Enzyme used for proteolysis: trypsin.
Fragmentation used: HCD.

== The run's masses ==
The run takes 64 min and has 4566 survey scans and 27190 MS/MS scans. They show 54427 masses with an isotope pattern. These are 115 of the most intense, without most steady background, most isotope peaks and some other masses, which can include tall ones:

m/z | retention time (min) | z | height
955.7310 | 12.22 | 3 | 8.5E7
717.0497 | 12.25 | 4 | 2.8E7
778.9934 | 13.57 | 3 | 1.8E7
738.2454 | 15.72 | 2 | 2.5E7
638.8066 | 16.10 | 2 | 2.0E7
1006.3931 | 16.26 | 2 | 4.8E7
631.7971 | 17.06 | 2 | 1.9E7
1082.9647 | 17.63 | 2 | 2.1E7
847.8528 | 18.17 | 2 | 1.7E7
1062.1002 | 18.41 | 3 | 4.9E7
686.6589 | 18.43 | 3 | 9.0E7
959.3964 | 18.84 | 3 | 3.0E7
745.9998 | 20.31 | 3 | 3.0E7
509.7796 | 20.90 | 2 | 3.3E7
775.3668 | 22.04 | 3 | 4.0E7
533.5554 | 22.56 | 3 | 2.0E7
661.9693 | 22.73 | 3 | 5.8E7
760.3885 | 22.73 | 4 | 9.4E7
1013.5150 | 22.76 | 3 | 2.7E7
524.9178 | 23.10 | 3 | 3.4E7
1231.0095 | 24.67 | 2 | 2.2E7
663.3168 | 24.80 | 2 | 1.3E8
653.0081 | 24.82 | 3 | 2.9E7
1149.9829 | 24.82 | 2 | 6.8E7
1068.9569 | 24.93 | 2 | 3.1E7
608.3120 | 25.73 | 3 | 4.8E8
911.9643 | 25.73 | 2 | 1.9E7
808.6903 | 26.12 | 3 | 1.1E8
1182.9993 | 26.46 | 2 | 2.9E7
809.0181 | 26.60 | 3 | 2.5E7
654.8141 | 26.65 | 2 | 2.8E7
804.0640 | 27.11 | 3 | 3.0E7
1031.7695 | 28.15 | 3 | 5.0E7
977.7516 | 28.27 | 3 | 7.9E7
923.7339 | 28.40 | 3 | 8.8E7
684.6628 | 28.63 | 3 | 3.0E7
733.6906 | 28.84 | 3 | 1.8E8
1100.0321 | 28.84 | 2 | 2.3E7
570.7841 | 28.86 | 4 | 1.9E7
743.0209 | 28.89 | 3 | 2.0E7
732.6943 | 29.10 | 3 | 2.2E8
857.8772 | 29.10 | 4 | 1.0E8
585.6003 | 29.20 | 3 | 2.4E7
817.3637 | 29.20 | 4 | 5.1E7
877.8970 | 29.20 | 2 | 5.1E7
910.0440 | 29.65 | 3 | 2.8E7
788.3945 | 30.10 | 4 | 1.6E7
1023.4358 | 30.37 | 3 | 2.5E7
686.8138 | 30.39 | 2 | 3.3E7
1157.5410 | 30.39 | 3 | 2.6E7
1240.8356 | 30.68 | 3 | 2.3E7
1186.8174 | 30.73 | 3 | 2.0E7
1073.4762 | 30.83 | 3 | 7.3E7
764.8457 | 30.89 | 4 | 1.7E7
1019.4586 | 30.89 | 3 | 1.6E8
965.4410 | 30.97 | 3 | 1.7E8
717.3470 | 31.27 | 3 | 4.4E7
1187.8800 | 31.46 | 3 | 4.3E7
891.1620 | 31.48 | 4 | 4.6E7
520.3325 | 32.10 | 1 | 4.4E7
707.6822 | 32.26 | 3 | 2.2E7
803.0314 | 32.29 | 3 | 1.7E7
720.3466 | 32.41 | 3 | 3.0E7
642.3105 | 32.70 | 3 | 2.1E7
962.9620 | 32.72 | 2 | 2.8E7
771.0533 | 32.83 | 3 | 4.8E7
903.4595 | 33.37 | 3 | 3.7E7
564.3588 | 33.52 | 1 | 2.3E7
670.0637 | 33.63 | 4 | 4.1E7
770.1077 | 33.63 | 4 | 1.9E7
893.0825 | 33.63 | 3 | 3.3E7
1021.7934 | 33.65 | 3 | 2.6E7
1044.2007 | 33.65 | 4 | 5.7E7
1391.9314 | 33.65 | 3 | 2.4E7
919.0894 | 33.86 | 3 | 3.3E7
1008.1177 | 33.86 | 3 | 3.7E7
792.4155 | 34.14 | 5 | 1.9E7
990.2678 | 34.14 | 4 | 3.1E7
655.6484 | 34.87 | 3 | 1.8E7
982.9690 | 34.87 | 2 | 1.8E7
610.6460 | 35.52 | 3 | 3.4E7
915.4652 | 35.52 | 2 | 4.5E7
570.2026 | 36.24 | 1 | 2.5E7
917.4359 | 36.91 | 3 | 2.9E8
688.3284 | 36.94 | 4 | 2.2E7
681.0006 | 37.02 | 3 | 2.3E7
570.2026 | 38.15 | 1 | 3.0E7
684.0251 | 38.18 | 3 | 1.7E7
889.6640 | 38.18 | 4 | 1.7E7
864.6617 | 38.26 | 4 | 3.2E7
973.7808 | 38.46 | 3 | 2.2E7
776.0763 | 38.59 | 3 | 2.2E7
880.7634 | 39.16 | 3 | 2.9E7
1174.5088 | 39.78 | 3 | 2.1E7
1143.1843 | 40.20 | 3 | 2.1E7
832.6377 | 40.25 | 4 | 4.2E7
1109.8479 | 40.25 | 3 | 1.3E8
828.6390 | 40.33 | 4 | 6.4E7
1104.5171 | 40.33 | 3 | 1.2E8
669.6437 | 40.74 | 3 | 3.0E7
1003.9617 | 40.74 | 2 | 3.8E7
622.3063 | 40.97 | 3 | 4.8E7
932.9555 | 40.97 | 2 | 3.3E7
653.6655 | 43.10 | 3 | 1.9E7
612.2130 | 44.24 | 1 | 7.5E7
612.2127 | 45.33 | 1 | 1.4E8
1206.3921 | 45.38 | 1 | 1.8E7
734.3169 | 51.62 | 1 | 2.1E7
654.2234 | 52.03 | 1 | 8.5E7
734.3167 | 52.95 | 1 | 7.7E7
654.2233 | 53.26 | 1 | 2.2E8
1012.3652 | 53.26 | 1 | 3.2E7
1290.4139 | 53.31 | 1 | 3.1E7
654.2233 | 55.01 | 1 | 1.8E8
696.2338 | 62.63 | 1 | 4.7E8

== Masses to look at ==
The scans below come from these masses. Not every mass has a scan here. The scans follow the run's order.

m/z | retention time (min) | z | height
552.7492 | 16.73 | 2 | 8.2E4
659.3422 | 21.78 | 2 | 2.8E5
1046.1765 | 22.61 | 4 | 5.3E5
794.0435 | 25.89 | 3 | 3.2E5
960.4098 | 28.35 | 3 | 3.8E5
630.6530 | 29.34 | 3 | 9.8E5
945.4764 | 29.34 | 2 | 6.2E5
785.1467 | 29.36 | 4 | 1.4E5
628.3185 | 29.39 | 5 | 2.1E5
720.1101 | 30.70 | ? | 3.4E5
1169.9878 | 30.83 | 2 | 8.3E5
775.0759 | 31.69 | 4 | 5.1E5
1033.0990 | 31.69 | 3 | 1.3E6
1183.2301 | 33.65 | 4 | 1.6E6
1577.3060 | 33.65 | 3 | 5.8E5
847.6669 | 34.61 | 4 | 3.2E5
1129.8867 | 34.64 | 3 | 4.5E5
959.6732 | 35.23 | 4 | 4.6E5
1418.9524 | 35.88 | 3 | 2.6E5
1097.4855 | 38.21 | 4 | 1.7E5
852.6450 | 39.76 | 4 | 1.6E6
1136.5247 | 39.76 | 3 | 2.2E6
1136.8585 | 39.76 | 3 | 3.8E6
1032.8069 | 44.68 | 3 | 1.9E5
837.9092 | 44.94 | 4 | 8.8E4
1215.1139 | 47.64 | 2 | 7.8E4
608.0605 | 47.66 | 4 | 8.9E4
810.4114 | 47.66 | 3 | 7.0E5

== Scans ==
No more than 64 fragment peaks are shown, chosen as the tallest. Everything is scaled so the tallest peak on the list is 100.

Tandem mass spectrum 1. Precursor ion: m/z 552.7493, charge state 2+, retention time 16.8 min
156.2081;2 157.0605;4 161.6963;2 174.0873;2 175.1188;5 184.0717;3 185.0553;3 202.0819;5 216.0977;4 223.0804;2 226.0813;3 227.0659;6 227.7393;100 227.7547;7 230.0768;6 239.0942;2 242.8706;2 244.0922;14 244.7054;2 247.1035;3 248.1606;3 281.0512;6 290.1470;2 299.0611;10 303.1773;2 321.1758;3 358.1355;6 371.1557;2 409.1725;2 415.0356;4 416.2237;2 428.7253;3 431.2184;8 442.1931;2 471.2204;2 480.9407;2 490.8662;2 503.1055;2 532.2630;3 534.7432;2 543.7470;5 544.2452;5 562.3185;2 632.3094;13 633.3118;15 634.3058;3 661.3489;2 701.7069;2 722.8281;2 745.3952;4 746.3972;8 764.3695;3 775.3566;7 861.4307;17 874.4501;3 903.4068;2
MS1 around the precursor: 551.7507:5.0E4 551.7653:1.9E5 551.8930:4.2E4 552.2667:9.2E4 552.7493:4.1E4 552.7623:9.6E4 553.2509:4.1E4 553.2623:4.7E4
Peptide call: NSQEDLQDR - 90%
Labelled peaks: [(175.1188, "y1"), (290.1470, "y2"), (775.3566, "y6"), (903.4068, "y7"), (202.0819, "b2"), (184.0717, "b2-H2O"), (185.0553, "b2-NH3"), (174.0873, "a2"), (543.7470, "precursor-H2O++"), (544.2452, "precursor-H2O++ M+1")]

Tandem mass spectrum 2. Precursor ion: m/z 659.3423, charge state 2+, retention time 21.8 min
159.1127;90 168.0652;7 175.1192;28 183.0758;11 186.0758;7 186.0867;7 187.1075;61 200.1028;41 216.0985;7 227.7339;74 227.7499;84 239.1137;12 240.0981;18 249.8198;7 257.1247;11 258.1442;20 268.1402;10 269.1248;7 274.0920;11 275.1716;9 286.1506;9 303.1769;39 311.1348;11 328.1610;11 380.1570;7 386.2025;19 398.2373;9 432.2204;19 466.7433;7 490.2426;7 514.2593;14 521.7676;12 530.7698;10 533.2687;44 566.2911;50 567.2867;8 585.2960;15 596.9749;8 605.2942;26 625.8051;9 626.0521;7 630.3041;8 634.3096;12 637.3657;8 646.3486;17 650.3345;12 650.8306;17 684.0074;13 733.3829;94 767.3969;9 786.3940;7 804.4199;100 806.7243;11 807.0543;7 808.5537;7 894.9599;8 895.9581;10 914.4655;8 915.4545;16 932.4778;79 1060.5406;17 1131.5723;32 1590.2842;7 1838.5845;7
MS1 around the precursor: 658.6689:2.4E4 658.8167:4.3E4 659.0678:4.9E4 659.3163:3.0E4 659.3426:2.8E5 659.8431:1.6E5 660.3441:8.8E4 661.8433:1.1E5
Peptide call: SVAQQASLTEQR - 99%
Labelled peaks: [(175.1192, "y1"), (303.1769, "y2"), (432.2204, "y3"), (533.2687, "y4"), (646.3486, "y5"), (733.3829, "y6"), (804.4199, "y7"), (932.4778, "y8"), (466.7433, "y8++"), (1060.5406, "y9"), (530.7698, "y9++"), (1131.5723, "y10"), (566.2911, "y10++"), (187.1075, "b2"), (258.1442, "b3"), (386.2025, "b4"), (514.2593, "b5"), (585.2960, "b6"), (286.1506, "y2-NH3"), (914.4655, "y8-H2O"), (915.4545, "y8-NH3"), (521.7676, "y9-H2O++"), (567.2867, "b6-H2O"), (767.3969, "b8-H2O"), (159.1127, "a2"), (650.3345, "precursor-H2O++"), (650.8306, "precursor-NH3++"), (200.1028, "internal AQ"), (257.1247, "internal QQ"), (328.1610, "internal AQQ")]

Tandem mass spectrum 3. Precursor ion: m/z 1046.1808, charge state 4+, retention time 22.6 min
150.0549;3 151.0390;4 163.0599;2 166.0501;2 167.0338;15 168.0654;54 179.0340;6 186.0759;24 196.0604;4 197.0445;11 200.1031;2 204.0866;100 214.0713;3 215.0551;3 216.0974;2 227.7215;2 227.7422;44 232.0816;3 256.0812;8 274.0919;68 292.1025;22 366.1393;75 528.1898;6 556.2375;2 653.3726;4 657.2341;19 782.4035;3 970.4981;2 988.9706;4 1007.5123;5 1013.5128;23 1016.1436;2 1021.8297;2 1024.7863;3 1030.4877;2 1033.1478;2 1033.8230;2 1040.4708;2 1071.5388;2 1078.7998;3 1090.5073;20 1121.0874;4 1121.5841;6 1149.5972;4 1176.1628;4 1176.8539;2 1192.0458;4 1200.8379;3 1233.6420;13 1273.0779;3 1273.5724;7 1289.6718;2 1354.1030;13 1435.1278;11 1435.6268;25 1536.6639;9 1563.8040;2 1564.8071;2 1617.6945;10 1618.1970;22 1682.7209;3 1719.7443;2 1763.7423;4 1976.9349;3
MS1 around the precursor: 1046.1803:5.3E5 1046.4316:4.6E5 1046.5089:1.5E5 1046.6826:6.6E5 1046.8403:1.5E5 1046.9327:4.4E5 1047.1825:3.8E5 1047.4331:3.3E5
Peptide call: AQEAGYTN[Glycan:HexNAc4Hex5NeuAc2]ATTTDQHGLAK - 90%
Labelled peaks: [(653.3726, "y6"), (970.4981, "y9"), (1071.5388, "y10"), (200.1031, "b2"), (168.0654, "HexNAc-2H2O"), (186.0759, "HexNAc-H2O"), (204.0866, "HexNAc"), (274.0919, "NeuAc-H2O"), (292.1025, "NeuAc"), (366.1393, "HexHexNAc"), (528.1898, "Hex2HexNAc"), (657.2341, "HexHexNAcNeuAc"), (988.9706, "Y0++"), (1090.5073, "Y1++"), (1192.0458, "Y2++"), (1273.0779, "Y3++"), (1354.1030, "Y4++"), (1435.1278, "Y5++"), (1976.9349, "Y0"), (216.0974, "internal TN"), (1273.5724, "Y3++ M+1"), (1435.6268, "Y5++ M+1")]

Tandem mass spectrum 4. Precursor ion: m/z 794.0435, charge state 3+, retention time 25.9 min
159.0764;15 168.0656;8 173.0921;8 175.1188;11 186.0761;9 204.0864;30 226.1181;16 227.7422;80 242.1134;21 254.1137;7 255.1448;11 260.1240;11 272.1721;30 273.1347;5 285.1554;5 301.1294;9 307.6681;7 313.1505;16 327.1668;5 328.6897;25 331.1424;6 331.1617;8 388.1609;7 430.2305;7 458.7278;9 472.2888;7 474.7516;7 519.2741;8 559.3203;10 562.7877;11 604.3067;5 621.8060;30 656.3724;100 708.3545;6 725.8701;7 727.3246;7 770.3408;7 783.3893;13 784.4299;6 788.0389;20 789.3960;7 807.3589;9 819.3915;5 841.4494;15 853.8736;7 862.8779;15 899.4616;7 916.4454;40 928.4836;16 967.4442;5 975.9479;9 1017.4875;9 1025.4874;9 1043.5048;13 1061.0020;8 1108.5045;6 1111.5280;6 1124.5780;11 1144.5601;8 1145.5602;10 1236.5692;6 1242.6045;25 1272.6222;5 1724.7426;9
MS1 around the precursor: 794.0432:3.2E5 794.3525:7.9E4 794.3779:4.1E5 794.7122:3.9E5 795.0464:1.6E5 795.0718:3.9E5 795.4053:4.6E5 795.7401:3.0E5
Peptide call: SATAVSYHYQQTDSGQPSSIPR - 99%
Labelled peaks: [(175.1188, "y1"), (272.1721, "y2"), (472.2888, "y4"), (559.3203, "y5"), (656.3724, "y6"), (328.6897, "y6++"), (784.4299, "y7"), (841.4494, "y8"), (928.4836, "y9"), (1043.5048, "y10"), (1144.5601, "y11"), (1272.6222, "y12"), (975.9479, "y17++"), (1025.4874, "y18++"), (1061.0020, "y19++"), (1111.5280, "y20++"), (159.0764, "b2"), (260.1240, "b3"), (331.1617, "b4"), (430.2305, "b5"), (1108.5045, "b10"), (1236.5692, "b11"), (770.3408, "b14++"), (1724.7426, "b16"), (862.8779, "b16++"), (255.1448, "y2-NH3"), (967.4442, "y17-NH3++"), (242.1134, "b3-H2O"), (313.1505, "b4-H2O"), (853.8736, "b16-H2O++"), (788.0389, "precursor-H2O+++"), (173.0921, "internal AT"), (226.1181, "internal QP"), (273.1347, "internal YH-CO"), (301.1294, "internal YH"), (388.1609, "internal SYH"), (1145.5602, "y11 M+1")]

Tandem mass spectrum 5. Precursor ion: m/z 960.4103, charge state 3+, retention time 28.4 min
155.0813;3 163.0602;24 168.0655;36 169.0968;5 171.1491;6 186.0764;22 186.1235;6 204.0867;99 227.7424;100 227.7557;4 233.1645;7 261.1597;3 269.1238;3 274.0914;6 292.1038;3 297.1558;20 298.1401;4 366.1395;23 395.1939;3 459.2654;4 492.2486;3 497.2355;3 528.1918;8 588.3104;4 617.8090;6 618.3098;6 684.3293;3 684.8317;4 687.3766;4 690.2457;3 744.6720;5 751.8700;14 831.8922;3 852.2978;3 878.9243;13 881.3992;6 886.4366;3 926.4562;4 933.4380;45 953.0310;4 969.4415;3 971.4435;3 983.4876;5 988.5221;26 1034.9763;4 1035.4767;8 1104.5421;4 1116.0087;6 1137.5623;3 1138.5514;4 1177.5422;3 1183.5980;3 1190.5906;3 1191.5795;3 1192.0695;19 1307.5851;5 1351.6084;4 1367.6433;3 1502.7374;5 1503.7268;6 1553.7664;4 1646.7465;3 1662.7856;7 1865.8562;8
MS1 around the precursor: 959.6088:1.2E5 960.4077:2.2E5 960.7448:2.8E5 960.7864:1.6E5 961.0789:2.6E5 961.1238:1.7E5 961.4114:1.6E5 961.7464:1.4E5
Peptide call: VVNC[Carbamidomethyl]SDPGFVENAVR, glycosylated (about 1216 Da of glycan, composition uncertain) - 90%
Labelled peaks: [(459.2654, "y4"), (588.3104, "y5"), (687.3766, "y6"), (988.5221, "y9"), (1190.5906, "y11"), (171.1491, "a2"), (168.0655, "HexNAc-2H2O"), (186.0764, "HexNAc-H2O"), (204.0867, "HexNAc"), (366.1395, "HexHexNAc"), (528.1918, "Hex2HexNAc"), (831.8922, "Y0++"), (933.4380, "Y1++"), (1034.9763, "Y2++"), (1116.0087, "Y3++"), (1662.7856, "Y0"), (1865.8562, "Y1"), (155.0813, "internal PG"), (1035.4767, "Y2++ M+1")]

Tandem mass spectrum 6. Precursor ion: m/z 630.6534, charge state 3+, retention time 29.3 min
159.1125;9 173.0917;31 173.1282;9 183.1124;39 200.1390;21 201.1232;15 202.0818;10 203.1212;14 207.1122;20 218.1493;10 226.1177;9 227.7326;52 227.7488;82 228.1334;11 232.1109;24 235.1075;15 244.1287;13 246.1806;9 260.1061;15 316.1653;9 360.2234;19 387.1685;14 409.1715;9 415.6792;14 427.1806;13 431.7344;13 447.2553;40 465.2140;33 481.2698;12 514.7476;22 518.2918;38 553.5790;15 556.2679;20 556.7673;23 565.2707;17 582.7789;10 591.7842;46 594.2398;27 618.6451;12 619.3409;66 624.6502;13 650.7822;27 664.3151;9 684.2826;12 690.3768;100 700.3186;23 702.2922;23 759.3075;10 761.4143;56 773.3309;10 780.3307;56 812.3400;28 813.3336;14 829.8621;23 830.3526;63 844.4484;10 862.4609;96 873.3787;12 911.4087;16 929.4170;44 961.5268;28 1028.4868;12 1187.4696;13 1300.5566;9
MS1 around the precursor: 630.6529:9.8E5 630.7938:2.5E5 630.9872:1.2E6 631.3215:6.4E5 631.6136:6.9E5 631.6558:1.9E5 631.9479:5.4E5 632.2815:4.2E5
Peptide call: QVDTEEAGVVTAATASNVK - 99%
Labelled peaks: [(246.1806, "y2"), (360.2234, "y3"), (447.2553, "y4"), (518.2918, "y5"), (619.3409, "y6"), (690.3768, "y7"), (761.4143, "y8"), (862.4609, "y9"), (431.7344, "y9++"), (961.5268, "y10"), (481.2698, "y10++"), (228.1334, "b2"), (702.2922, "b6"), (773.3309, "b7"), (830.3526, "b8"), (929.4170, "b9"), (1028.4868, "b10"), (844.4484, "y9-H2O"), (427.1806, "b4-NH3"), (684.2826, "b6-H2O"), (812.3400, "b8-H2O"), (911.4087, "b9-H2O"), (200.1390, "a2"), (624.6502, "precursor-H2O+++"), (173.0917, "internal TA"), (173.1282, "internal VT-CO"), (183.1124, "internal VT-H2O"), (201.1232, "internal VT"), (202.0818, "internal SN"), (226.1177, "internal TAA-H2O"), (244.1287, "internal TAA")]

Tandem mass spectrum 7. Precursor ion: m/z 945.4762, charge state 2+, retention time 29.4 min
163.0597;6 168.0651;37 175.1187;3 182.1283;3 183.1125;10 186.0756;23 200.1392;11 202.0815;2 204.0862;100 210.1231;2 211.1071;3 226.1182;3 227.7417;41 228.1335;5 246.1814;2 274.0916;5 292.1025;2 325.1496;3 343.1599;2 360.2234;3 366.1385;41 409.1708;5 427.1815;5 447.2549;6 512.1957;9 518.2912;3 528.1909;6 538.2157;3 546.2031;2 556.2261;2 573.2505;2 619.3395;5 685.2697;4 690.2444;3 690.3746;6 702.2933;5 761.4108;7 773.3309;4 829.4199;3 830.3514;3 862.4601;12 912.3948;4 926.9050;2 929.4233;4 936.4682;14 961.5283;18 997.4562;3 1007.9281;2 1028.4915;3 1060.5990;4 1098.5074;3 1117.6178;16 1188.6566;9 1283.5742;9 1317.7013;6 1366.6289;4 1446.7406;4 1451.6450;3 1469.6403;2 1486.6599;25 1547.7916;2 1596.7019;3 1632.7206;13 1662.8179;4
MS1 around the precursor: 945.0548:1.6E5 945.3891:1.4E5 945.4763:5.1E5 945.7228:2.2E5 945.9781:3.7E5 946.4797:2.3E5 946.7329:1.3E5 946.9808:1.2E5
Same neutral mass as scan 6, at another charge and at about the same time. The peaks in common include that scan's y3, y4, y5, y6, y7, y8, y9 and y10.
Peptide call: QVDTEEAGVVTAATASNVK - 99%
Labelled peaks: [(246.1814, "y2"), (360.2234, "y3"), (447.2549, "y4"), (518.2912, "y5"), (619.3395, "y6"), (690.3746, "y7"), (761.4108, "y8"), (862.4601, "y9"), (961.5283, "y10"), (1060.5990, "y11"), (1117.6178, "y12"), (1188.6566, "y13"), (1317.7013, "y14"), (1446.7406, "y15"), (1547.7916, "y16"), (1662.8179, "y17"), (228.1335, "b2"), (343.1599, "b3"), (573.2505, "b5"), (702.2933, "b6"), (773.3309, "b7"), (830.3514, "b8"), (929.4233, "b9"), (1028.4915, "b10"), (210.1231, "b2-H2O"), (211.1071, "b2-NH3"), (325.1496, "b3-H2O"), (427.1815, "b4-NH3"), (556.2261, "b5-NH3"), (685.2697, "b6-NH3"), (912.3948, "b9-NH3"), (200.1392, "a2"), (936.4682, "precursor-H2O++")]

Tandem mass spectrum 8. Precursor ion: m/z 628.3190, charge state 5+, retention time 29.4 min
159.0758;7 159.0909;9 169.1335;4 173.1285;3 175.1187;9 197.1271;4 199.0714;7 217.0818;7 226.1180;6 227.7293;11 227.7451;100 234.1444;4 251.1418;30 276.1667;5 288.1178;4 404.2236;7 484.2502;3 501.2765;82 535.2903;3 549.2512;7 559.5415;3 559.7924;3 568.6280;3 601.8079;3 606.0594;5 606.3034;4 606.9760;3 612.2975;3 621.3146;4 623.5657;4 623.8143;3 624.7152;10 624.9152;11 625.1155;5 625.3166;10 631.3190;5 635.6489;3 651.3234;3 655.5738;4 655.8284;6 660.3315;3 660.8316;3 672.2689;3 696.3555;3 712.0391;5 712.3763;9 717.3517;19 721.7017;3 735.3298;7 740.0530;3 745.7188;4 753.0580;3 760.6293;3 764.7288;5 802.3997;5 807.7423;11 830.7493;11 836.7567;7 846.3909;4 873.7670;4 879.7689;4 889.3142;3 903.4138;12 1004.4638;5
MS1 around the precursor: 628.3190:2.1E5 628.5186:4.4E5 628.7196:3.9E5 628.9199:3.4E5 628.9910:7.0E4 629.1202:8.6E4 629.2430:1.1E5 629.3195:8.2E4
Peptide call: VPADLRIISAHGC[Carbamidomethyl]KVDNSSLTGESEPQTR - 90%
Labelled peaks: [(175.1187, "y1"), (276.1667, "y2"), (404.2236, "y3"), (501.2765, "y4"), (251.1418, "y4++"), (717.3517, "y6"), (846.3909, "y7"), (903.4138, "y8"), (1004.4638, "y9"), (197.1271, "b2"), (712.0391, "b20+++"), (745.7188, "b21+++"), (764.7288, "b22+++"), (807.7423, "b23+++"), (836.7567, "b24+++"), (879.7689, "b25+++"), (484.2502, "y4-NH3"), (169.1335, "a2"), (624.7152, "precursor-H2O^5"), (624.9152, "precursor-NH3^5"), (159.0758, "internal SA"), (199.0714, "internal ES-H2O"), (217.0818, "internal ES"), (226.1180, "internal PQ"), (288.1178, "internal TGE"), (625.1155, "precursor-NH3^5 M+1"), (625.3166, "precursor-NH3^5 M+2"), (712.3763, "b20+++ M+1")]

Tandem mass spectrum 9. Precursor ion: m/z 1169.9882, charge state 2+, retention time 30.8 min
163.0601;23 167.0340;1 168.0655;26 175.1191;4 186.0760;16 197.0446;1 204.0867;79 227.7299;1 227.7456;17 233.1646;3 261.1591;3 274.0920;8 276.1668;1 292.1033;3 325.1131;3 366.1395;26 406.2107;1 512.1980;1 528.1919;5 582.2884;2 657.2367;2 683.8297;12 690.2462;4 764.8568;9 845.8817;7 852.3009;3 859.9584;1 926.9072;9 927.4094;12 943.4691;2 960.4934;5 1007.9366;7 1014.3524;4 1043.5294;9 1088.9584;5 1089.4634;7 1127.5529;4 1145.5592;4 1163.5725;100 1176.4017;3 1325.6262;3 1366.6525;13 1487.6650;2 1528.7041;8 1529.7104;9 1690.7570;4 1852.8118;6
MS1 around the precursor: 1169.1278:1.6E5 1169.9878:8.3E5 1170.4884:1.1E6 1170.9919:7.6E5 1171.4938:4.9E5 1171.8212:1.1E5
Peptide call: FLYNFTR, glycosylated (about 1378 Da of glycan, composition uncertain) - 90%
Labelled peaks: [(175.1191, "y1"), (276.1668, "y2"), (261.1591, "b2"), (406.2107, "b3-H2O"), (233.1646, "a2"), (168.0655, "HexNAc-2H2O"), (186.0760, "HexNAc-H2O"), (204.0867, "HexNAc"), (366.1395, "HexHexNAc"), (528.1919, "Hex2HexNAc"), (582.2884, "Y1++"), (683.8297, "Y2++"), (764.8568, "Y3++"), (845.8817, "Y4++"), (926.9072, "Y5++"), (960.4934, "Y0"), (1163.5725, "Y1"), (1366.6525, "Y2"), (1528.7041, "Y3"), (1690.7570, "Y4"), (1852.8118, "Y5"), (927.4094, "Y5++ M+1"), (1529.7104, "Y3 M+1")]

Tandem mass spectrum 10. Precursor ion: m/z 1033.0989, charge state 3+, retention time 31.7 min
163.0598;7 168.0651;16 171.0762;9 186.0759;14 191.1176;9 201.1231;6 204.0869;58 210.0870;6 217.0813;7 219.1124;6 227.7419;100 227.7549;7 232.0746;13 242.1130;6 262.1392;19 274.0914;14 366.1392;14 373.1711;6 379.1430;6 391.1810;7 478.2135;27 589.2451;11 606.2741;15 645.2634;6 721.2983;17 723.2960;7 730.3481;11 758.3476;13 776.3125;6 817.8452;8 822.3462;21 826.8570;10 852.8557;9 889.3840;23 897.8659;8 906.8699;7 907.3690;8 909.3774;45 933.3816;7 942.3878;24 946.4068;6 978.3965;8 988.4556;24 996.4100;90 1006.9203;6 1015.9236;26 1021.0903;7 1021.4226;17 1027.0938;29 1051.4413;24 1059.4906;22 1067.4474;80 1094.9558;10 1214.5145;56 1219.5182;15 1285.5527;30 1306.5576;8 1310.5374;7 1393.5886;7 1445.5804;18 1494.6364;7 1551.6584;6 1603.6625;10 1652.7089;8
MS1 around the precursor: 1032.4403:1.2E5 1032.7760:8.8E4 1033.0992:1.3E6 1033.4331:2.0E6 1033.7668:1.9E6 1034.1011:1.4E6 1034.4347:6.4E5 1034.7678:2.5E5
Peptide call: LSESGFHMVAC[Carbamidomethyl]SSTGTC[Carbamidomethyl]AFASSTDQSEDK - 99%
Labelled peaks: [(262.1392, "y2"), (391.1810, "y3"), (478.2135, "y4"), (606.2741, "y5"), (721.2983, "y6"), (822.3462, "y7"), (909.3774, "y8"), (996.4100, "y9"), (1067.4474, "y10"), (1214.5145, "y11"), (1285.5527, "y12"), (1445.5804, "y13"), (723.2960, "y13++"), (1603.6625, "y15"), (852.8557, "y16++"), (201.1231, "b2"), (758.3476, "b7"), (889.3840, "b8"), (988.4556, "b9"), (1059.4906, "b10"), (1219.5182, "b11"), (1306.5576, "b12"), (1393.5886, "b13"), (1494.6364, "b14"), (1551.6584, "b15"), (1652.7089, "b16"), (826.8570, "b16++"), (906.8699, "b17++"), (942.3878, "b18++"), (1015.9236, "b19++"), (1051.4413, "b20++"), (1094.9558, "b21++"), (1310.5374, "b25++"), (373.1711, "y3-H2O"), (589.2451, "y5-NH3"), (978.3965, "y9-H2O"), (817.8452, "b16-H2O++"), (897.8659, "b17-H2O++"), (933.3816, "b18-H2O++"), (1006.9203, "b19-H2O++"), (730.3481, "a7"), (1027.0938, "precursor-H2O+++"), (191.1176, "internal AF-CO"), (217.0813, "internal SE"), (219.1124, "internal AF"), (232.0746, "internal AC[Carbamidomethyl]"), (379.1430, "internal C[Carbamidomethyl]AF"), (907.3690, "b17++ M+1")]

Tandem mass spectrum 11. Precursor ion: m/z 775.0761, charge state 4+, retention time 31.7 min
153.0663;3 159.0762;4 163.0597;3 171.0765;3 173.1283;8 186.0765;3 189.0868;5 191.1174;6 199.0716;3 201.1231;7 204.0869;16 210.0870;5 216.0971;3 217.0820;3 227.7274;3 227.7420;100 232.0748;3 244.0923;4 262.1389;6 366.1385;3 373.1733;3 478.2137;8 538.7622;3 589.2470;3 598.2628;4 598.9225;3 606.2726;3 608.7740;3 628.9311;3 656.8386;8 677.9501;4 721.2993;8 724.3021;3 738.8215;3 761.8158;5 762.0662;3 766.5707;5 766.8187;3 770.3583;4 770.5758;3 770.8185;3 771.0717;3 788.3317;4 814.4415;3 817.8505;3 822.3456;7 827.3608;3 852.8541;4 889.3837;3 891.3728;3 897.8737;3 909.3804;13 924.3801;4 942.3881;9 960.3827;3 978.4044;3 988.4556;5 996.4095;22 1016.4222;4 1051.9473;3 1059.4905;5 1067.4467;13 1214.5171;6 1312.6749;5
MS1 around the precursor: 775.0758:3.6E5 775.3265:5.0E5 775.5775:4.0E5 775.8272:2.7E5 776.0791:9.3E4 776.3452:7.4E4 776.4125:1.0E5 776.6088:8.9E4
Same neutral mass as scan 10, at another charge and at about the same time. Shared peaks include that scan's y5, y6, y7, y8, y9, y10, y11 and y16++.
Peptide call: LSESGFHMVAC[Carbamidomethyl]SSTGTC[Carbamidomethyl]AFASSTDQSEDK - 99%
Labelled peaks: [(262.1389, "y2"), (478.2137, "y4"), (606.2726, "y5"), (721.2993, "y6"), (822.3456, "y7"), (909.3804, "y8"), (996.4095, "y9"), (1067.4467, "y10"), (1214.5171, "y11"), (852.8541, "y16++"), (201.1231, "b2"), (889.3837, "b8"), (988.4556, "b9"), (1059.4905, "b10"), (942.3881, "b18++"), (373.1733, "y3-H2O"), (589.2470, "y5-NH3"), (891.3728, "y8-H2O"), (978.4044, "y9-H2O"), (738.8215, "b14-H2O++"), (817.8505, "b16-H2O++"), (173.1283, "a2"), (770.5758, "precursor-H2O++++"), (770.8185, "precursor-NH3++++"), (771.0717, "precursor-NH3++++ M+1")]

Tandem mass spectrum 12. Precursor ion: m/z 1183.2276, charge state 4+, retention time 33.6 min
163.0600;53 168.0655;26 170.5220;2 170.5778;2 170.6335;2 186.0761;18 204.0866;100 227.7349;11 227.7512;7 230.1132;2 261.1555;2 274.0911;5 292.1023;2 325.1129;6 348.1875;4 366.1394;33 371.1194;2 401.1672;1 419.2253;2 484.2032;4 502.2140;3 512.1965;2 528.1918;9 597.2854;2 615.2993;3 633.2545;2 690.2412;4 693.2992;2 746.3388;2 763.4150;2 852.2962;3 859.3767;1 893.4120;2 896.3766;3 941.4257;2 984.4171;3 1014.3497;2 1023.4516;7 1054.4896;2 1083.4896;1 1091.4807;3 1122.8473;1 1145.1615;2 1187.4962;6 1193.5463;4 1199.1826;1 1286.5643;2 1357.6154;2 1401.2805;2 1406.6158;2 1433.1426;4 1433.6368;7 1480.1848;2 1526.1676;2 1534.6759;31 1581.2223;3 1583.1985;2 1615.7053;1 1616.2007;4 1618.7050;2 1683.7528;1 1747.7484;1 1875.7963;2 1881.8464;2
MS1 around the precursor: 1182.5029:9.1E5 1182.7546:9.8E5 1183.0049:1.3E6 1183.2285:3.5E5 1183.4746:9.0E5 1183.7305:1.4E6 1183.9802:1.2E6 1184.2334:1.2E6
Peptide call: IDGDTIMFSNVQESSSAVYQC[Carbamidomethyl]NASNK with an N-glycan of about 1865 Da, composition not settled - 90%
Labelled peaks: [(261.1555, "y2"), (348.1875, "y3"), (419.2253, "y4"), (693.2992, "y6"), (984.4171, "y8"), (1083.4896, "y9"), (401.1672, "b4"), (502.2140, "b5"), (615.2993, "b6"), (746.3388, "b7"), (893.4120, "b8"), (1193.5463, "b11"), (1881.8464, "b18"), (484.2032, "b5-H2O"), (597.2854, "b6-H2O"), (1433.6368, "b13-NH3"), (168.0655, "HexNAc-2H2O"), (186.0761, "HexNAc-H2O"), (204.0866, "HexNAc"), (366.1394, "HexHexNAc"), (528.1918, "Hex2HexNAc"), (1023.4516, "Y1+++"), (1145.1615, "Y3+++"), (1199.1826, "Y4+++"), (1433.1426, "Y0++"), (1534.6759, "Y1++")]

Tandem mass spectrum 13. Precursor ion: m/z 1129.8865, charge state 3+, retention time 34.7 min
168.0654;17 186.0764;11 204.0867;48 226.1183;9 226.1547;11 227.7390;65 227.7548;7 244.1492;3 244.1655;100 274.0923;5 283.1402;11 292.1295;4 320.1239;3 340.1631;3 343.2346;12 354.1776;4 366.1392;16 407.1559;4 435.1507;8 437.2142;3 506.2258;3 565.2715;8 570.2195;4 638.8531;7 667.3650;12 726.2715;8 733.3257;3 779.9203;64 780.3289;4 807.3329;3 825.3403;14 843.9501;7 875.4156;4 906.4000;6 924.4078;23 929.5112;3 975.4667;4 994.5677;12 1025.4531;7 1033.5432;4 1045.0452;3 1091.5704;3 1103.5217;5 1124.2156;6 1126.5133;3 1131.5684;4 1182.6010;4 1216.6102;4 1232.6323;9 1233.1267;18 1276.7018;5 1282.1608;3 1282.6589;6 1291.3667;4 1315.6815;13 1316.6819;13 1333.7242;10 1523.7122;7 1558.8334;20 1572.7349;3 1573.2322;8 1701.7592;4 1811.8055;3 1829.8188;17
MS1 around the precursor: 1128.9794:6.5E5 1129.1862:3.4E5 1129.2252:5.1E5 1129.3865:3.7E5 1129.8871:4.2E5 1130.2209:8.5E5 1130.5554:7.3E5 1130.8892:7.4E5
Peptide call: FGDDYQVVTTSSSGSGLQPQGPGQGPQQQLVPK - 90%
Labelled peaks: [(244.1655, "y2"), (343.2346, "y3"), (994.5677, "y9"), (1276.7018, "y12"), (638.8531, "y12++"), (1333.7242, "y13"), (667.3650, "y13++"), (1558.8334, "y15"), (779.9203, "y15++"), (843.9501, "y16++"), (1131.5684, "y23++"), (1232.6323, "y25++"), (1282.1608, "y26++"), (320.1239, "b3"), (435.1507, "b4"), (726.2715, "b6"), (825.3403, "b7"), (924.4078, "b8"), (1025.4531, "b9"), (1126.5133, "b10"), (1701.7592, "b17"), (1829.8188, "b18"), (226.1547, "y2-H2O"), (807.3329, "b7-H2O"), (906.4000, "b8-H2O"), (1811.8055, "b18-H2O"), (292.1295, "a3"), (407.1559, "a4"), (1124.2156, "precursor-NH3+++"), (226.1183, "internal QP"), (283.1402, "internal PQG"), (340.1631, "internal QGPG"), (354.1776, "internal QPQ"), (437.2142, "internal PQGPG"), (506.2258, "internal DYQV"), (565.2715, "internal PQGPGQ"), (1233.1267, "y25++ M+1"), (1282.6589, "y26++ M+1")]

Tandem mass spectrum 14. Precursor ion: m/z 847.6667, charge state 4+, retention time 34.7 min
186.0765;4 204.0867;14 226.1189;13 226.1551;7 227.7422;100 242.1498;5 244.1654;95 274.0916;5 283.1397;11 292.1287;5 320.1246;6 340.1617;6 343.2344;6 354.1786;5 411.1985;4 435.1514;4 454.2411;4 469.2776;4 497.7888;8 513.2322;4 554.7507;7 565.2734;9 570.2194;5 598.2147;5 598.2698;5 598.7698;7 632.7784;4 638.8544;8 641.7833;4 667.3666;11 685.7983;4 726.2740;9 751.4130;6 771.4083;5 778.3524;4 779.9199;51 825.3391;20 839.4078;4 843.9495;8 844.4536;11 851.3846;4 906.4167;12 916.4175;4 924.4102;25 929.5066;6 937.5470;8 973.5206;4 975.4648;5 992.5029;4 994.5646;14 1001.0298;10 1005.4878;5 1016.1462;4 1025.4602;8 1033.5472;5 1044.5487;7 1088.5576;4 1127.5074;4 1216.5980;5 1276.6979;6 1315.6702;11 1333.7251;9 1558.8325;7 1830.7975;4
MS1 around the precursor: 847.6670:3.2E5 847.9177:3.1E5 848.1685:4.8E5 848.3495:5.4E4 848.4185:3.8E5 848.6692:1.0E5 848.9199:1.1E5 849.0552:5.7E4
The same neutral mass as scan 13, in a different charge state and at about the same time. The peaks in common include that scan's y9, y12, y12++, y13, y13++, y15, y15++ and y16++.
Peptide call: FGDDYQVVTTSSSGSGLQPQGPGQGPQQQLVPK - 99%
Labelled peaks: [(244.1654, "y2"), (343.2344, "y3"), (937.5470, "y8"), (469.2776, "y8++"), (994.5646, "y9"), (497.7888, "y9++"), (1276.6979, "y12"), (638.8544, "y12++"), (1333.7251, "y13"), (667.3666, "y13++"), (1558.8325, "y15"), (779.9199, "y15++"), (843.9495, "y16++"), (1001.0298, "y20++"), (1044.5487, "y21++"), (320.1246, "b3"), (435.1514, "b4"), (598.2147, "b5"), (726.2740, "b6"), (825.3391, "b7"), (924.4102, "b8"), (1025.4602, "b9"), (226.1551, "y2-H2O"), (771.4083, "y15-NH3++"), (292.1287, "a3"), (570.2194, "a5"), (226.1189, "internal QP"), (242.1498, "internal LQ"), (283.1397, "internal PQG"), (340.1617, "internal QGPG"), (354.1786, "internal QPQ"), (411.1985, "internal QPQG"), (565.2734, "internal PQGPGQ"), (844.4536, "y16++ M+1")]

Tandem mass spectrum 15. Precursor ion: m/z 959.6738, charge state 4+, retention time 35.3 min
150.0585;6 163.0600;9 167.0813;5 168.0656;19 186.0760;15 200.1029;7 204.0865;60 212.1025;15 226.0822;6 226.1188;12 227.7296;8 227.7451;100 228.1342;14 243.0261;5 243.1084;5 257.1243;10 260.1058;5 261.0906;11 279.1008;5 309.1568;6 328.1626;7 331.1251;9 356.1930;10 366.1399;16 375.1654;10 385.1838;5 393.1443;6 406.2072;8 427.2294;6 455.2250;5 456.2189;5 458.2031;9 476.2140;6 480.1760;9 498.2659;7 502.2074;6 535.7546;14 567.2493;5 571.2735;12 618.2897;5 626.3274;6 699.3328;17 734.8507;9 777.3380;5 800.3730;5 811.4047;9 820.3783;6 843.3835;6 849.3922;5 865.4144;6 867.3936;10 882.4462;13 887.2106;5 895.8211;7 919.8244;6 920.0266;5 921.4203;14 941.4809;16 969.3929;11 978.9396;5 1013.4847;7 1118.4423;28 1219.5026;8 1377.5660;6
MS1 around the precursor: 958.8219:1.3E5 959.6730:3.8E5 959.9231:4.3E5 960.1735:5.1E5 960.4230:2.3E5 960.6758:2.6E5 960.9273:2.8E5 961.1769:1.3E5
Peptide call: VQQAAQNAAMGAAQGAMNQPQTQYSATPNYTYSNEM - 90%
Labelled peaks: [(150.0585, "y1"), (279.1008, "y2"), (393.1443, "y3"), (480.1760, "y4"), (1118.4423, "y9"), (1219.5026, "y10"), (1377.5660, "y12"), (228.1342, "b2"), (356.1930, "b3"), (427.2294, "b4"), (498.2659, "b5"), (626.3274, "b6"), (811.4047, "b8"), (882.4462, "b9"), (1013.4847, "b10"), (261.0906, "y2-H2O"), (865.4144, "b9-NH3"), (200.1029, "internal GAA"), (257.1243, "internal NAA"), (260.1058, "internal AMG"), (328.1626, "internal QQA"), (331.1251, "internal SNE"), (375.1654, "internal PNY"), (385.1838, "internal AAQN"), (455.2250, "internal QPQT"), (476.2140, "internal TPNY"), (618.2897, "internal PQTQY")]

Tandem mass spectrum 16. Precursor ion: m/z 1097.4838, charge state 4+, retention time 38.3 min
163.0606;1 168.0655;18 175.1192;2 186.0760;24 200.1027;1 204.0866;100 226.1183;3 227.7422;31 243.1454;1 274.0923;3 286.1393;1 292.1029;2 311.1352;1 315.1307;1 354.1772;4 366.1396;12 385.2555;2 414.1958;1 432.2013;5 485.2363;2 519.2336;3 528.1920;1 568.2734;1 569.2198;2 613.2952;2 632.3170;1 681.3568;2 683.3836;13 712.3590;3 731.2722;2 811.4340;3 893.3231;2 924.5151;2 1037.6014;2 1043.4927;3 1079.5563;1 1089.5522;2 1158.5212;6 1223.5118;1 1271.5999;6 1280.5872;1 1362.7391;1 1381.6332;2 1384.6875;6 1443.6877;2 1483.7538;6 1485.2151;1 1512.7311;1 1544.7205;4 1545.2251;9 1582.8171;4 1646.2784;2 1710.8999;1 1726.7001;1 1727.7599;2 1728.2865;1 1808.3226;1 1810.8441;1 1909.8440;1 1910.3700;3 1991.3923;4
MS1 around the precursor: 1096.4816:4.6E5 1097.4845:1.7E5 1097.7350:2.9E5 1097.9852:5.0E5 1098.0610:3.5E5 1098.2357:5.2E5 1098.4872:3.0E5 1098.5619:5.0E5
Peptide call: VDIPQQPMGIIAVANDTNSC[Carbamidomethyl]ELSPC[Carbamidomethyl]R plus an N-glycan near 1502 Da; its composition is open - 90%
Labelled peaks: [(175.1192, "y1"), (432.2013, "y3"), (519.2336, "y4"), (632.3170, "y5"), (1223.5118, "y10"), (681.3568, "b6"), (1079.5563, "b10"), (1362.7391, "b13"), (1158.5212, "y21-NH3++"), (168.0655, "HexNAc-2H2O"), (186.0760, "HexNAc-H2O"), (204.0866, "HexNAc"), (366.1396, "HexHexNAc"), (528.1920, "Hex2HexNAc"), (1544.7205, "Y1++"), (1808.3226, "Y4++"), (226.1183, "internal PQ"), (354.1772, "internal PQQ"), (1545.2251, "Y1++ M+1")]

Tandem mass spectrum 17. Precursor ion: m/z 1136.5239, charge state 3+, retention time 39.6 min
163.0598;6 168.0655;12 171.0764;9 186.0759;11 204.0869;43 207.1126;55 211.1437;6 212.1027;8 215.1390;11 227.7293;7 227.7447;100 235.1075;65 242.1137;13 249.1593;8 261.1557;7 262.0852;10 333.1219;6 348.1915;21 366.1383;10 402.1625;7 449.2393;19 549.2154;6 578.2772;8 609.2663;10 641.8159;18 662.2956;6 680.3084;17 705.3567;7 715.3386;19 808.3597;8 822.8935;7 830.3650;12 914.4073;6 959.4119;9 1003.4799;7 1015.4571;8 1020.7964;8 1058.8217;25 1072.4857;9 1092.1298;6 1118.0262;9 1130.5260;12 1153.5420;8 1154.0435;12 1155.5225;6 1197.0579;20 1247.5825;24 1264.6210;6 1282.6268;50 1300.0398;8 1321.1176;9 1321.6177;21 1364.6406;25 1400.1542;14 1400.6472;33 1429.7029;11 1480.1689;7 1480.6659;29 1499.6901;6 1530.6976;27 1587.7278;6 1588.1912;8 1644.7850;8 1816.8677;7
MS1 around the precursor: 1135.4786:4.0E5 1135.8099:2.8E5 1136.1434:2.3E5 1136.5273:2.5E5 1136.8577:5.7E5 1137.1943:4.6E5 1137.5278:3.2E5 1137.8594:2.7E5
Peptide call: AYITC[Carbamidomethyl]ASFTSATESTTANTFPLLEDHTSENK - 99%
Labelled peaks: [(261.1557, "y2"), (578.2772, "y5"), (715.3386, "y6"), (830.3650, "y7"), (959.4119, "y8"), (1072.4857, "y9"), (1282.6268, "y11"), (641.8159, "y11++"), (1429.7029, "y12"), (1644.7850, "y14"), (822.8935, "y14++"), (1816.8677, "y16"), (1118.0262, "y20++"), (1153.5420, "y21++"), (1197.0579, "y22++"), (1247.5825, "y23++"), (1321.1176, "y24++"), (1364.6406, "y25++"), (1400.1542, "y26++"), (1480.1689, "y27++"), (1530.6976, "y28++"), (1020.7964, "y28+++"), (235.1075, "b2"), (348.1915, "b3"), (449.2393, "b4"), (609.2663, "b5"), (680.3084, "b6"), (914.4073, "b8"), (1015.4571, "b9"), (1264.6210, "y11-H2O"), (662.2956, "b6-H2O"), (1155.5225, "b11-H2O"), (207.1126, "a2"), (1130.5260, "precursor-H2O+++"), (211.1437, "internal PL"), (215.1390, "internal IT"), (262.0852, "internal TC[Carbamidomethyl]"), (333.1219, "internal TC[Carbamidomethyl]A"), (705.3567, "internal PLLEDH"), (1154.0435, "y21++ M+1"), (1321.6177, "y24++ M+1"), (1400.6472, "y26++ M+1")]

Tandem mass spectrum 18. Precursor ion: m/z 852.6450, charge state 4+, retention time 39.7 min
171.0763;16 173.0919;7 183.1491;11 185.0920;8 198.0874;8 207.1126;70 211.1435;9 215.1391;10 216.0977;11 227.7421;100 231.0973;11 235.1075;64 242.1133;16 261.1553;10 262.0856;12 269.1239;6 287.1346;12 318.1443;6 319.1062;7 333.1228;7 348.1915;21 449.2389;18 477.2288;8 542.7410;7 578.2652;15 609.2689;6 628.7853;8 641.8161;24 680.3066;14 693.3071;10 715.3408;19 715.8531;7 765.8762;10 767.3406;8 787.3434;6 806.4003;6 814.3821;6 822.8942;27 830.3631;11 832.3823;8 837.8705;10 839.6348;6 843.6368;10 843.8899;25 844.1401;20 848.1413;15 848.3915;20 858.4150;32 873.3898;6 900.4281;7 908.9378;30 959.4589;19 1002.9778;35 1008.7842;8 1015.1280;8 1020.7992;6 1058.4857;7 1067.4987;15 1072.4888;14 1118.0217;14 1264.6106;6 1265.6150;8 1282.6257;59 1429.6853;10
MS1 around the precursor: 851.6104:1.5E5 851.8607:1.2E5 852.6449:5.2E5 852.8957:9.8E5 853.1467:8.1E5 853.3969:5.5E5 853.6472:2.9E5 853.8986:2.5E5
The same neutral mass as scan 17, at another charge and at about the same time. The peaks in common include scan 17's y7, y9, y11, y11++, y12, y14++, y20++ and y28+++.
Peptide call: AYITC[Carbamidomethyl]ASFTSATESTTANTFPLLEDHTSENK - 99%
Labelled peaks: [(261.1553, "y2"), (477.2288, "y4"), (715.3408, "y6"), (830.3631, "y7"), (1072.4888, "y9"), (1282.6257, "y11"), (641.8161, "y11++"), (1429.6853, "y12"), (765.8762, "y13++"), (822.8942, "y14++"), (858.4150, "y15++"), (908.9378, "y16++"), (959.4589, "y17++"), (1002.9778, "y18++"), (1067.4987, "y19++"), (1118.0217, "y20++"), (1020.7992, "y28+++"), (1058.4857, "y29+++"), (235.1075, "b2"), (348.1915, "b3"), (449.2389, "b4"), (609.2689, "b5"), (680.3066, "b6"), (767.3406, "b7"), (1264.6106, "y11-H2O"), (814.3821, "y14-NH3++"), (900.4281, "y16-NH3++"), (207.1126, "a2"), (848.1413, "precursor-H2O++++"), (848.3915, "precursor-NH3++++"), (173.0919, "internal AT"), (183.1491, "internal PL-CO"), (198.0874, "internal NT-H2O"), (211.1435, "internal PL"), (215.1391, "internal IT"), (216.0977, "internal NT"), (231.0973, "internal TE"), (262.0856, "internal TC[Carbamidomethyl]"), (269.1239, "internal TAN-H2O"), (287.1346, "internal TAN"), (319.1062, "internal C[Carbamidomethyl]AS"), (333.1228, "internal TC[Carbamidomethyl]A"), (1265.6150, "y11-H2O M+1")]

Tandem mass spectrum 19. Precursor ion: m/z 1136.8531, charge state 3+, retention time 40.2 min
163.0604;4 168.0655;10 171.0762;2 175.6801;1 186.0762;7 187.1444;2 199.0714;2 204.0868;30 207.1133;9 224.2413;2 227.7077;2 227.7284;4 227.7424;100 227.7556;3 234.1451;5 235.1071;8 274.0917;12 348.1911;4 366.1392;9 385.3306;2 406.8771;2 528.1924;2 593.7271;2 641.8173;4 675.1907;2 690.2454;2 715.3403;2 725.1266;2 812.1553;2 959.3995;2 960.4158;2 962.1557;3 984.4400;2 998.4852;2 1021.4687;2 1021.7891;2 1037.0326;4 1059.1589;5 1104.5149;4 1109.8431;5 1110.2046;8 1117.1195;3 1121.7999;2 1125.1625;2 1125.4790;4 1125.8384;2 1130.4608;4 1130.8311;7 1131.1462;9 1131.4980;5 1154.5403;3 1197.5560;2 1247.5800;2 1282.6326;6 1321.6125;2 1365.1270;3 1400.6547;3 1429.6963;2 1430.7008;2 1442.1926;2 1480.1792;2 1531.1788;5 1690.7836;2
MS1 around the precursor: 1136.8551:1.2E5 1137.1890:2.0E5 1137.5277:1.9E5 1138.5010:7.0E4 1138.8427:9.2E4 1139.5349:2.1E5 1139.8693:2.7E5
Relative to scan 18, the neutral mass is about 0.99 Da heavier. Recurring here: scan 18's b2, b3, y6, y11, y11++ and y12.
Peptide call: AYITC[Carbamidomethyl]ASFTSATESTTAN[Deamidated]TFPLLEDHTSENK - 70%; else anything else - 30%
Labelled peaks: [(715.3403, "y6"), (959.3995, "y8"), (1282.6326, "y11"), (641.8173, "y11++"), (1429.6963, "y12"), (1197.5560, "y22++"), (1321.6125, "y24++"), (1365.1270, "y25++"), (1400.6547, "y26++"), (1531.1788, "y28++"), (235.1071, "b2"), (348.1911, "b3"), (207.1133, "a2"), (1130.8311, "precursor-H2O+++"), (1430.7008, "y12 M+1")]

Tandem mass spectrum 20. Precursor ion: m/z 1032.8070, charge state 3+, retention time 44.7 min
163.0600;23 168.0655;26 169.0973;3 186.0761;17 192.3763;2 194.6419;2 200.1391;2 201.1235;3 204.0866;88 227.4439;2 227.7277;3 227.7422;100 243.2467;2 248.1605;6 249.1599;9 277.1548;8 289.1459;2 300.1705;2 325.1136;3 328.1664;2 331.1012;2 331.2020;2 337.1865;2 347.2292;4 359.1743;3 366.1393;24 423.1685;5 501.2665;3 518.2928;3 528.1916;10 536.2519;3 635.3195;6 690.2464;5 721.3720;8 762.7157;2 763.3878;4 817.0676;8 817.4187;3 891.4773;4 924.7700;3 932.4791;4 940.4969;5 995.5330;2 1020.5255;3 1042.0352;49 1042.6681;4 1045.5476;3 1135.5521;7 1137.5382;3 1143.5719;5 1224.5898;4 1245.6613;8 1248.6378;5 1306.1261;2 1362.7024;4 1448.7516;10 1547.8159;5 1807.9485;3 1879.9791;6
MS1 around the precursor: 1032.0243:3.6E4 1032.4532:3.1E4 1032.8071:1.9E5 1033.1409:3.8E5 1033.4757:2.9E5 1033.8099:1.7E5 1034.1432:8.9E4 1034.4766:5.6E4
Peptide call: IYAGMVSLLDEAVGN[Glycan:HexNAc2Hex5]VTK - 90%
Labelled peaks: [(248.1605, "y2"), (347.2292, "y3"), (518.2928, "y5"), (932.4791, "y9"), (1045.5476, "y10"), (1245.6613, "y12"), (277.1548, "b2"), (536.2519, "b5"), (635.3195, "b6"), (1362.7024, "b13"), (501.2665, "y5-NH3"), (817.4187, "b8-H2O"), (249.1599, "a2"), (168.0655, "HexNAc-2H2O"), (186.0761, "HexNAc-H2O"), (204.0866, "HexNAc"), (366.1393, "HexHexNAc"), (528.1916, "Hex2HexNAc"), (762.7157, "Y2+++"), (924.7700, "Y5+++"), (940.4969, "Y0++"), (1042.0352, "Y1++"), (1143.5719, "Y2++"), (1224.5898, "Y3++"), (1879.9791, "Y0"), (201.1235, "internal SL"), (359.1743, "internal AGMV"), (423.1685, "internal YAGM")]

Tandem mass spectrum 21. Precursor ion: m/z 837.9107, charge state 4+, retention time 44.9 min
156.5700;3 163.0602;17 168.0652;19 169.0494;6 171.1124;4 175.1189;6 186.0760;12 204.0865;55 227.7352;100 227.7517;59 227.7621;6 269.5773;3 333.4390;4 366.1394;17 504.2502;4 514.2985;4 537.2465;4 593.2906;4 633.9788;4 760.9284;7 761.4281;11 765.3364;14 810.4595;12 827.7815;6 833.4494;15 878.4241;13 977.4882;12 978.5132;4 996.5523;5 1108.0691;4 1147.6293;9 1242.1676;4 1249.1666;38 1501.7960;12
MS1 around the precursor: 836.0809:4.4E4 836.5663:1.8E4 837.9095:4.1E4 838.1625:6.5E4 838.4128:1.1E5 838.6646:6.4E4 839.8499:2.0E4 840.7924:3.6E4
Peptide call: GLLTFVDHLPVTQVVIGDTN[Glycan:HexNAc2Hex4]R - 90%
Labelled peaks: [(175.1189, "y1"), (171.1124, "b2"), (996.5523, "b9"), (760.9284, "b14++"), (810.4595, "b15++"), (514.2985, "b5-H2O"), (168.0652, "HexNAc-2H2O"), (186.0760, "HexNAc-H2O"), (204.0865, "HexNAc"), (366.1394, "HexHexNAc"), (1147.6293, "Y0++"), (1249.1666, "Y1++"), (761.4281, "b14++ M+1")]

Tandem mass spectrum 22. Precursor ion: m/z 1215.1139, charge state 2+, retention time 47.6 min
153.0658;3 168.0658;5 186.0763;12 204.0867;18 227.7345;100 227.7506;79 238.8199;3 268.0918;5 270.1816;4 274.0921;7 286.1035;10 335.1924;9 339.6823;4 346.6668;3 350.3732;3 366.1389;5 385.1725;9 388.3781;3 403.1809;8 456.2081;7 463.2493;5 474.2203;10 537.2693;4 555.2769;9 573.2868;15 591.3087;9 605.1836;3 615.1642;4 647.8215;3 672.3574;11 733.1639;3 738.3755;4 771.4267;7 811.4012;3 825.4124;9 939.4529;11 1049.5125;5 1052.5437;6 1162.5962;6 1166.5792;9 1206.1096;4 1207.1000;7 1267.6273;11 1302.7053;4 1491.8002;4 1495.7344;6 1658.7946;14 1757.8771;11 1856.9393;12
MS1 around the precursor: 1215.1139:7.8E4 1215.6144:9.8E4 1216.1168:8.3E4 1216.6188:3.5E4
Peptide call: DSTVAVVVYDITNLNSFQQTSK - 99%
Labelled peaks: [(335.1924, "y3"), (463.2493, "y4"), (591.3087, "y5"), (738.3755, "y6"), (825.4124, "y7"), (939.4529, "y8"), (1052.5437, "y9"), (1166.5792, "y10"), (1267.6273, "y11"), (1495.7344, "y13"), (1658.7946, "y14"), (1757.8771, "y15"), (1856.9393, "y16"), (403.1809, "b4"), (474.2203, "b5"), (573.2868, "b6"), (672.3574, "b7"), (771.4267, "b8"), (1049.5125, "b10"), (1162.5962, "b11"), (286.1035, "b3-H2O"), (385.1725, "b4-H2O"), (456.2081, "b5-H2O"), (555.2769, "b6-H2O"), (1206.1096, "precursor-H2O++"), (270.1816, "internal VAV")]

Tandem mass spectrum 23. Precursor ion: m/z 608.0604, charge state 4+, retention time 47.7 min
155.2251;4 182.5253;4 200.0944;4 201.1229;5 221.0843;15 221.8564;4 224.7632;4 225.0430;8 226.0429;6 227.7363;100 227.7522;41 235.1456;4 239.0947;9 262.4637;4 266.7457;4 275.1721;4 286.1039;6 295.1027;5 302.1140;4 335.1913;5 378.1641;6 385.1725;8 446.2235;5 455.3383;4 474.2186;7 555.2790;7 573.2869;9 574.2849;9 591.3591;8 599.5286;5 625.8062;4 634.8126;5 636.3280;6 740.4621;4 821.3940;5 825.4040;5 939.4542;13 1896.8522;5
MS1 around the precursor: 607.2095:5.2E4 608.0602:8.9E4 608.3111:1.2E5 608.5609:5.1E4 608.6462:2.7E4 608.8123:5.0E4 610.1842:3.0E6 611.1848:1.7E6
The same neutral mass as scan 22, in a different charge state and at about the same time. Shared peaks include that scan's b5, b6, y3, y7 and y8.
Peptide call: DSTVAVVVYDITNLNSFQQTSK - 60%; else anything else - 40%
Labelled peaks: [(335.1913, "y3"), (825.4040, "y7"), (939.4542, "y8"), (474.2186, "b5"), (573.2869, "b6"), (446.2235, "y4-NH3"), (574.2849, "y5-NH3"), (625.8062, "y11-NH3++"), (821.3940, "y14-NH3++"), (286.1039, "b3-H2O"), (385.1725, "b4-H2O"), (555.2790, "b6-H2O"), (378.1641, "internal VYD")]

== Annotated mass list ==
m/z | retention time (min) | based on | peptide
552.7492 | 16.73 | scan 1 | NSQEDLQDR
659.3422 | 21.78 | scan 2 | SVAQQASLTEQR
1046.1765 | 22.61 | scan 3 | AQEAGYTN[Glycan:HexNAc4Hex5NeuAc2]ATTTDQHGLAK
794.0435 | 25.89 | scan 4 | SATAVSYHYQQTDSGQPSSIPR
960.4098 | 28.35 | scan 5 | VVNC[Carbamidomethyl]SDPGFVENAVR carrying about 1216 Da of N-glycan of unsettled composition
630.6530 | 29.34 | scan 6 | QVDTEEAGVVTAATASNVK
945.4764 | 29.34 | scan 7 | QVDTEEAGVVTAATASNVK
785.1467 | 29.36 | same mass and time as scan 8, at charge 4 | VPADLRIISAHGC[Carbamidomethyl]KVDNSSLTGESEPQTR
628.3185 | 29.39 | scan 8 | VPADLRIISAHGC[Carbamidomethyl]KVDNSSLTGESEPQTR
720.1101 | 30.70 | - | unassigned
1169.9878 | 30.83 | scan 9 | FLYNFTR carrying about 1378 Da of N-glycan of unsettled composition
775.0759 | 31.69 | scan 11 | LSESGFHMVAC[Carbamidomethyl]SSTGTC[Carbamidomethyl]AFASSTDQSEDK
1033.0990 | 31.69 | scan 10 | LSESGFHMVAC[Carbamidomethyl]SSTGTC[Carbamidomethyl]AFASSTDQSEDK
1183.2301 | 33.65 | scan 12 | IDGDTIMFSNVQESSSAVYQC[Carbamidomethyl]NASNK, glycosylated (about 1865 Da of glycan, composition uncertain)
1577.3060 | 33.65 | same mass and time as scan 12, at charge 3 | IDGDTIMFSNVQESSSAVYQC[Carbamidomethyl]NASNK, glycosylated (about 1865 Da of glycan, composition uncertain)
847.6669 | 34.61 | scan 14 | FGDDYQVVTTSSSGSGLQPQGPGQGPQQQLVPK
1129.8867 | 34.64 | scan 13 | FGDDYQVVTTSSSGSGLQPQGPGQGPQQQLVPK
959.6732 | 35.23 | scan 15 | VQQAAQNAAMGAAQGAMNQPQTQYSATPNYTYSNEM
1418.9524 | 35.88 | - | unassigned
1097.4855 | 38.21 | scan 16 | VDIPQQPMGIIAVANDTNSC[Carbamidomethyl]ELSPC[Carbamidomethyl]R with an N-glycan of about 1502 Da, composition not settled
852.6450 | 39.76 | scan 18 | AYITC[Carbamidomethyl]ASFTSATESTTANTFPLLEDHTSENK
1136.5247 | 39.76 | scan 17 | AYITC[Carbamidomethyl]ASFTSATESTTANTFPLLEDHTSENK
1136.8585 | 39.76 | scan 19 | AYITC[Carbamidomethyl]ASFTSATESTTAN[Deamidated]TFPLLEDHTSENK (uncertain)
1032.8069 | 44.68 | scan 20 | IYAGMVSLLDEAVGN[Glycan:HexNAc2Hex5]VTK
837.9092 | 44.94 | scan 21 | GLLTFVDHLPVTQVVIGDTN[Glycan:HexNAc2Hex4]R
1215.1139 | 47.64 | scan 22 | DSTVAVVVYDITNLNSFQQTSK
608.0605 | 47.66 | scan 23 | DSTVAVVVYDITNLNSFQQTSK (uncertain)
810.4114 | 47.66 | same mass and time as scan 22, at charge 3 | DSTVAVVVYDITNLNSFQQTSK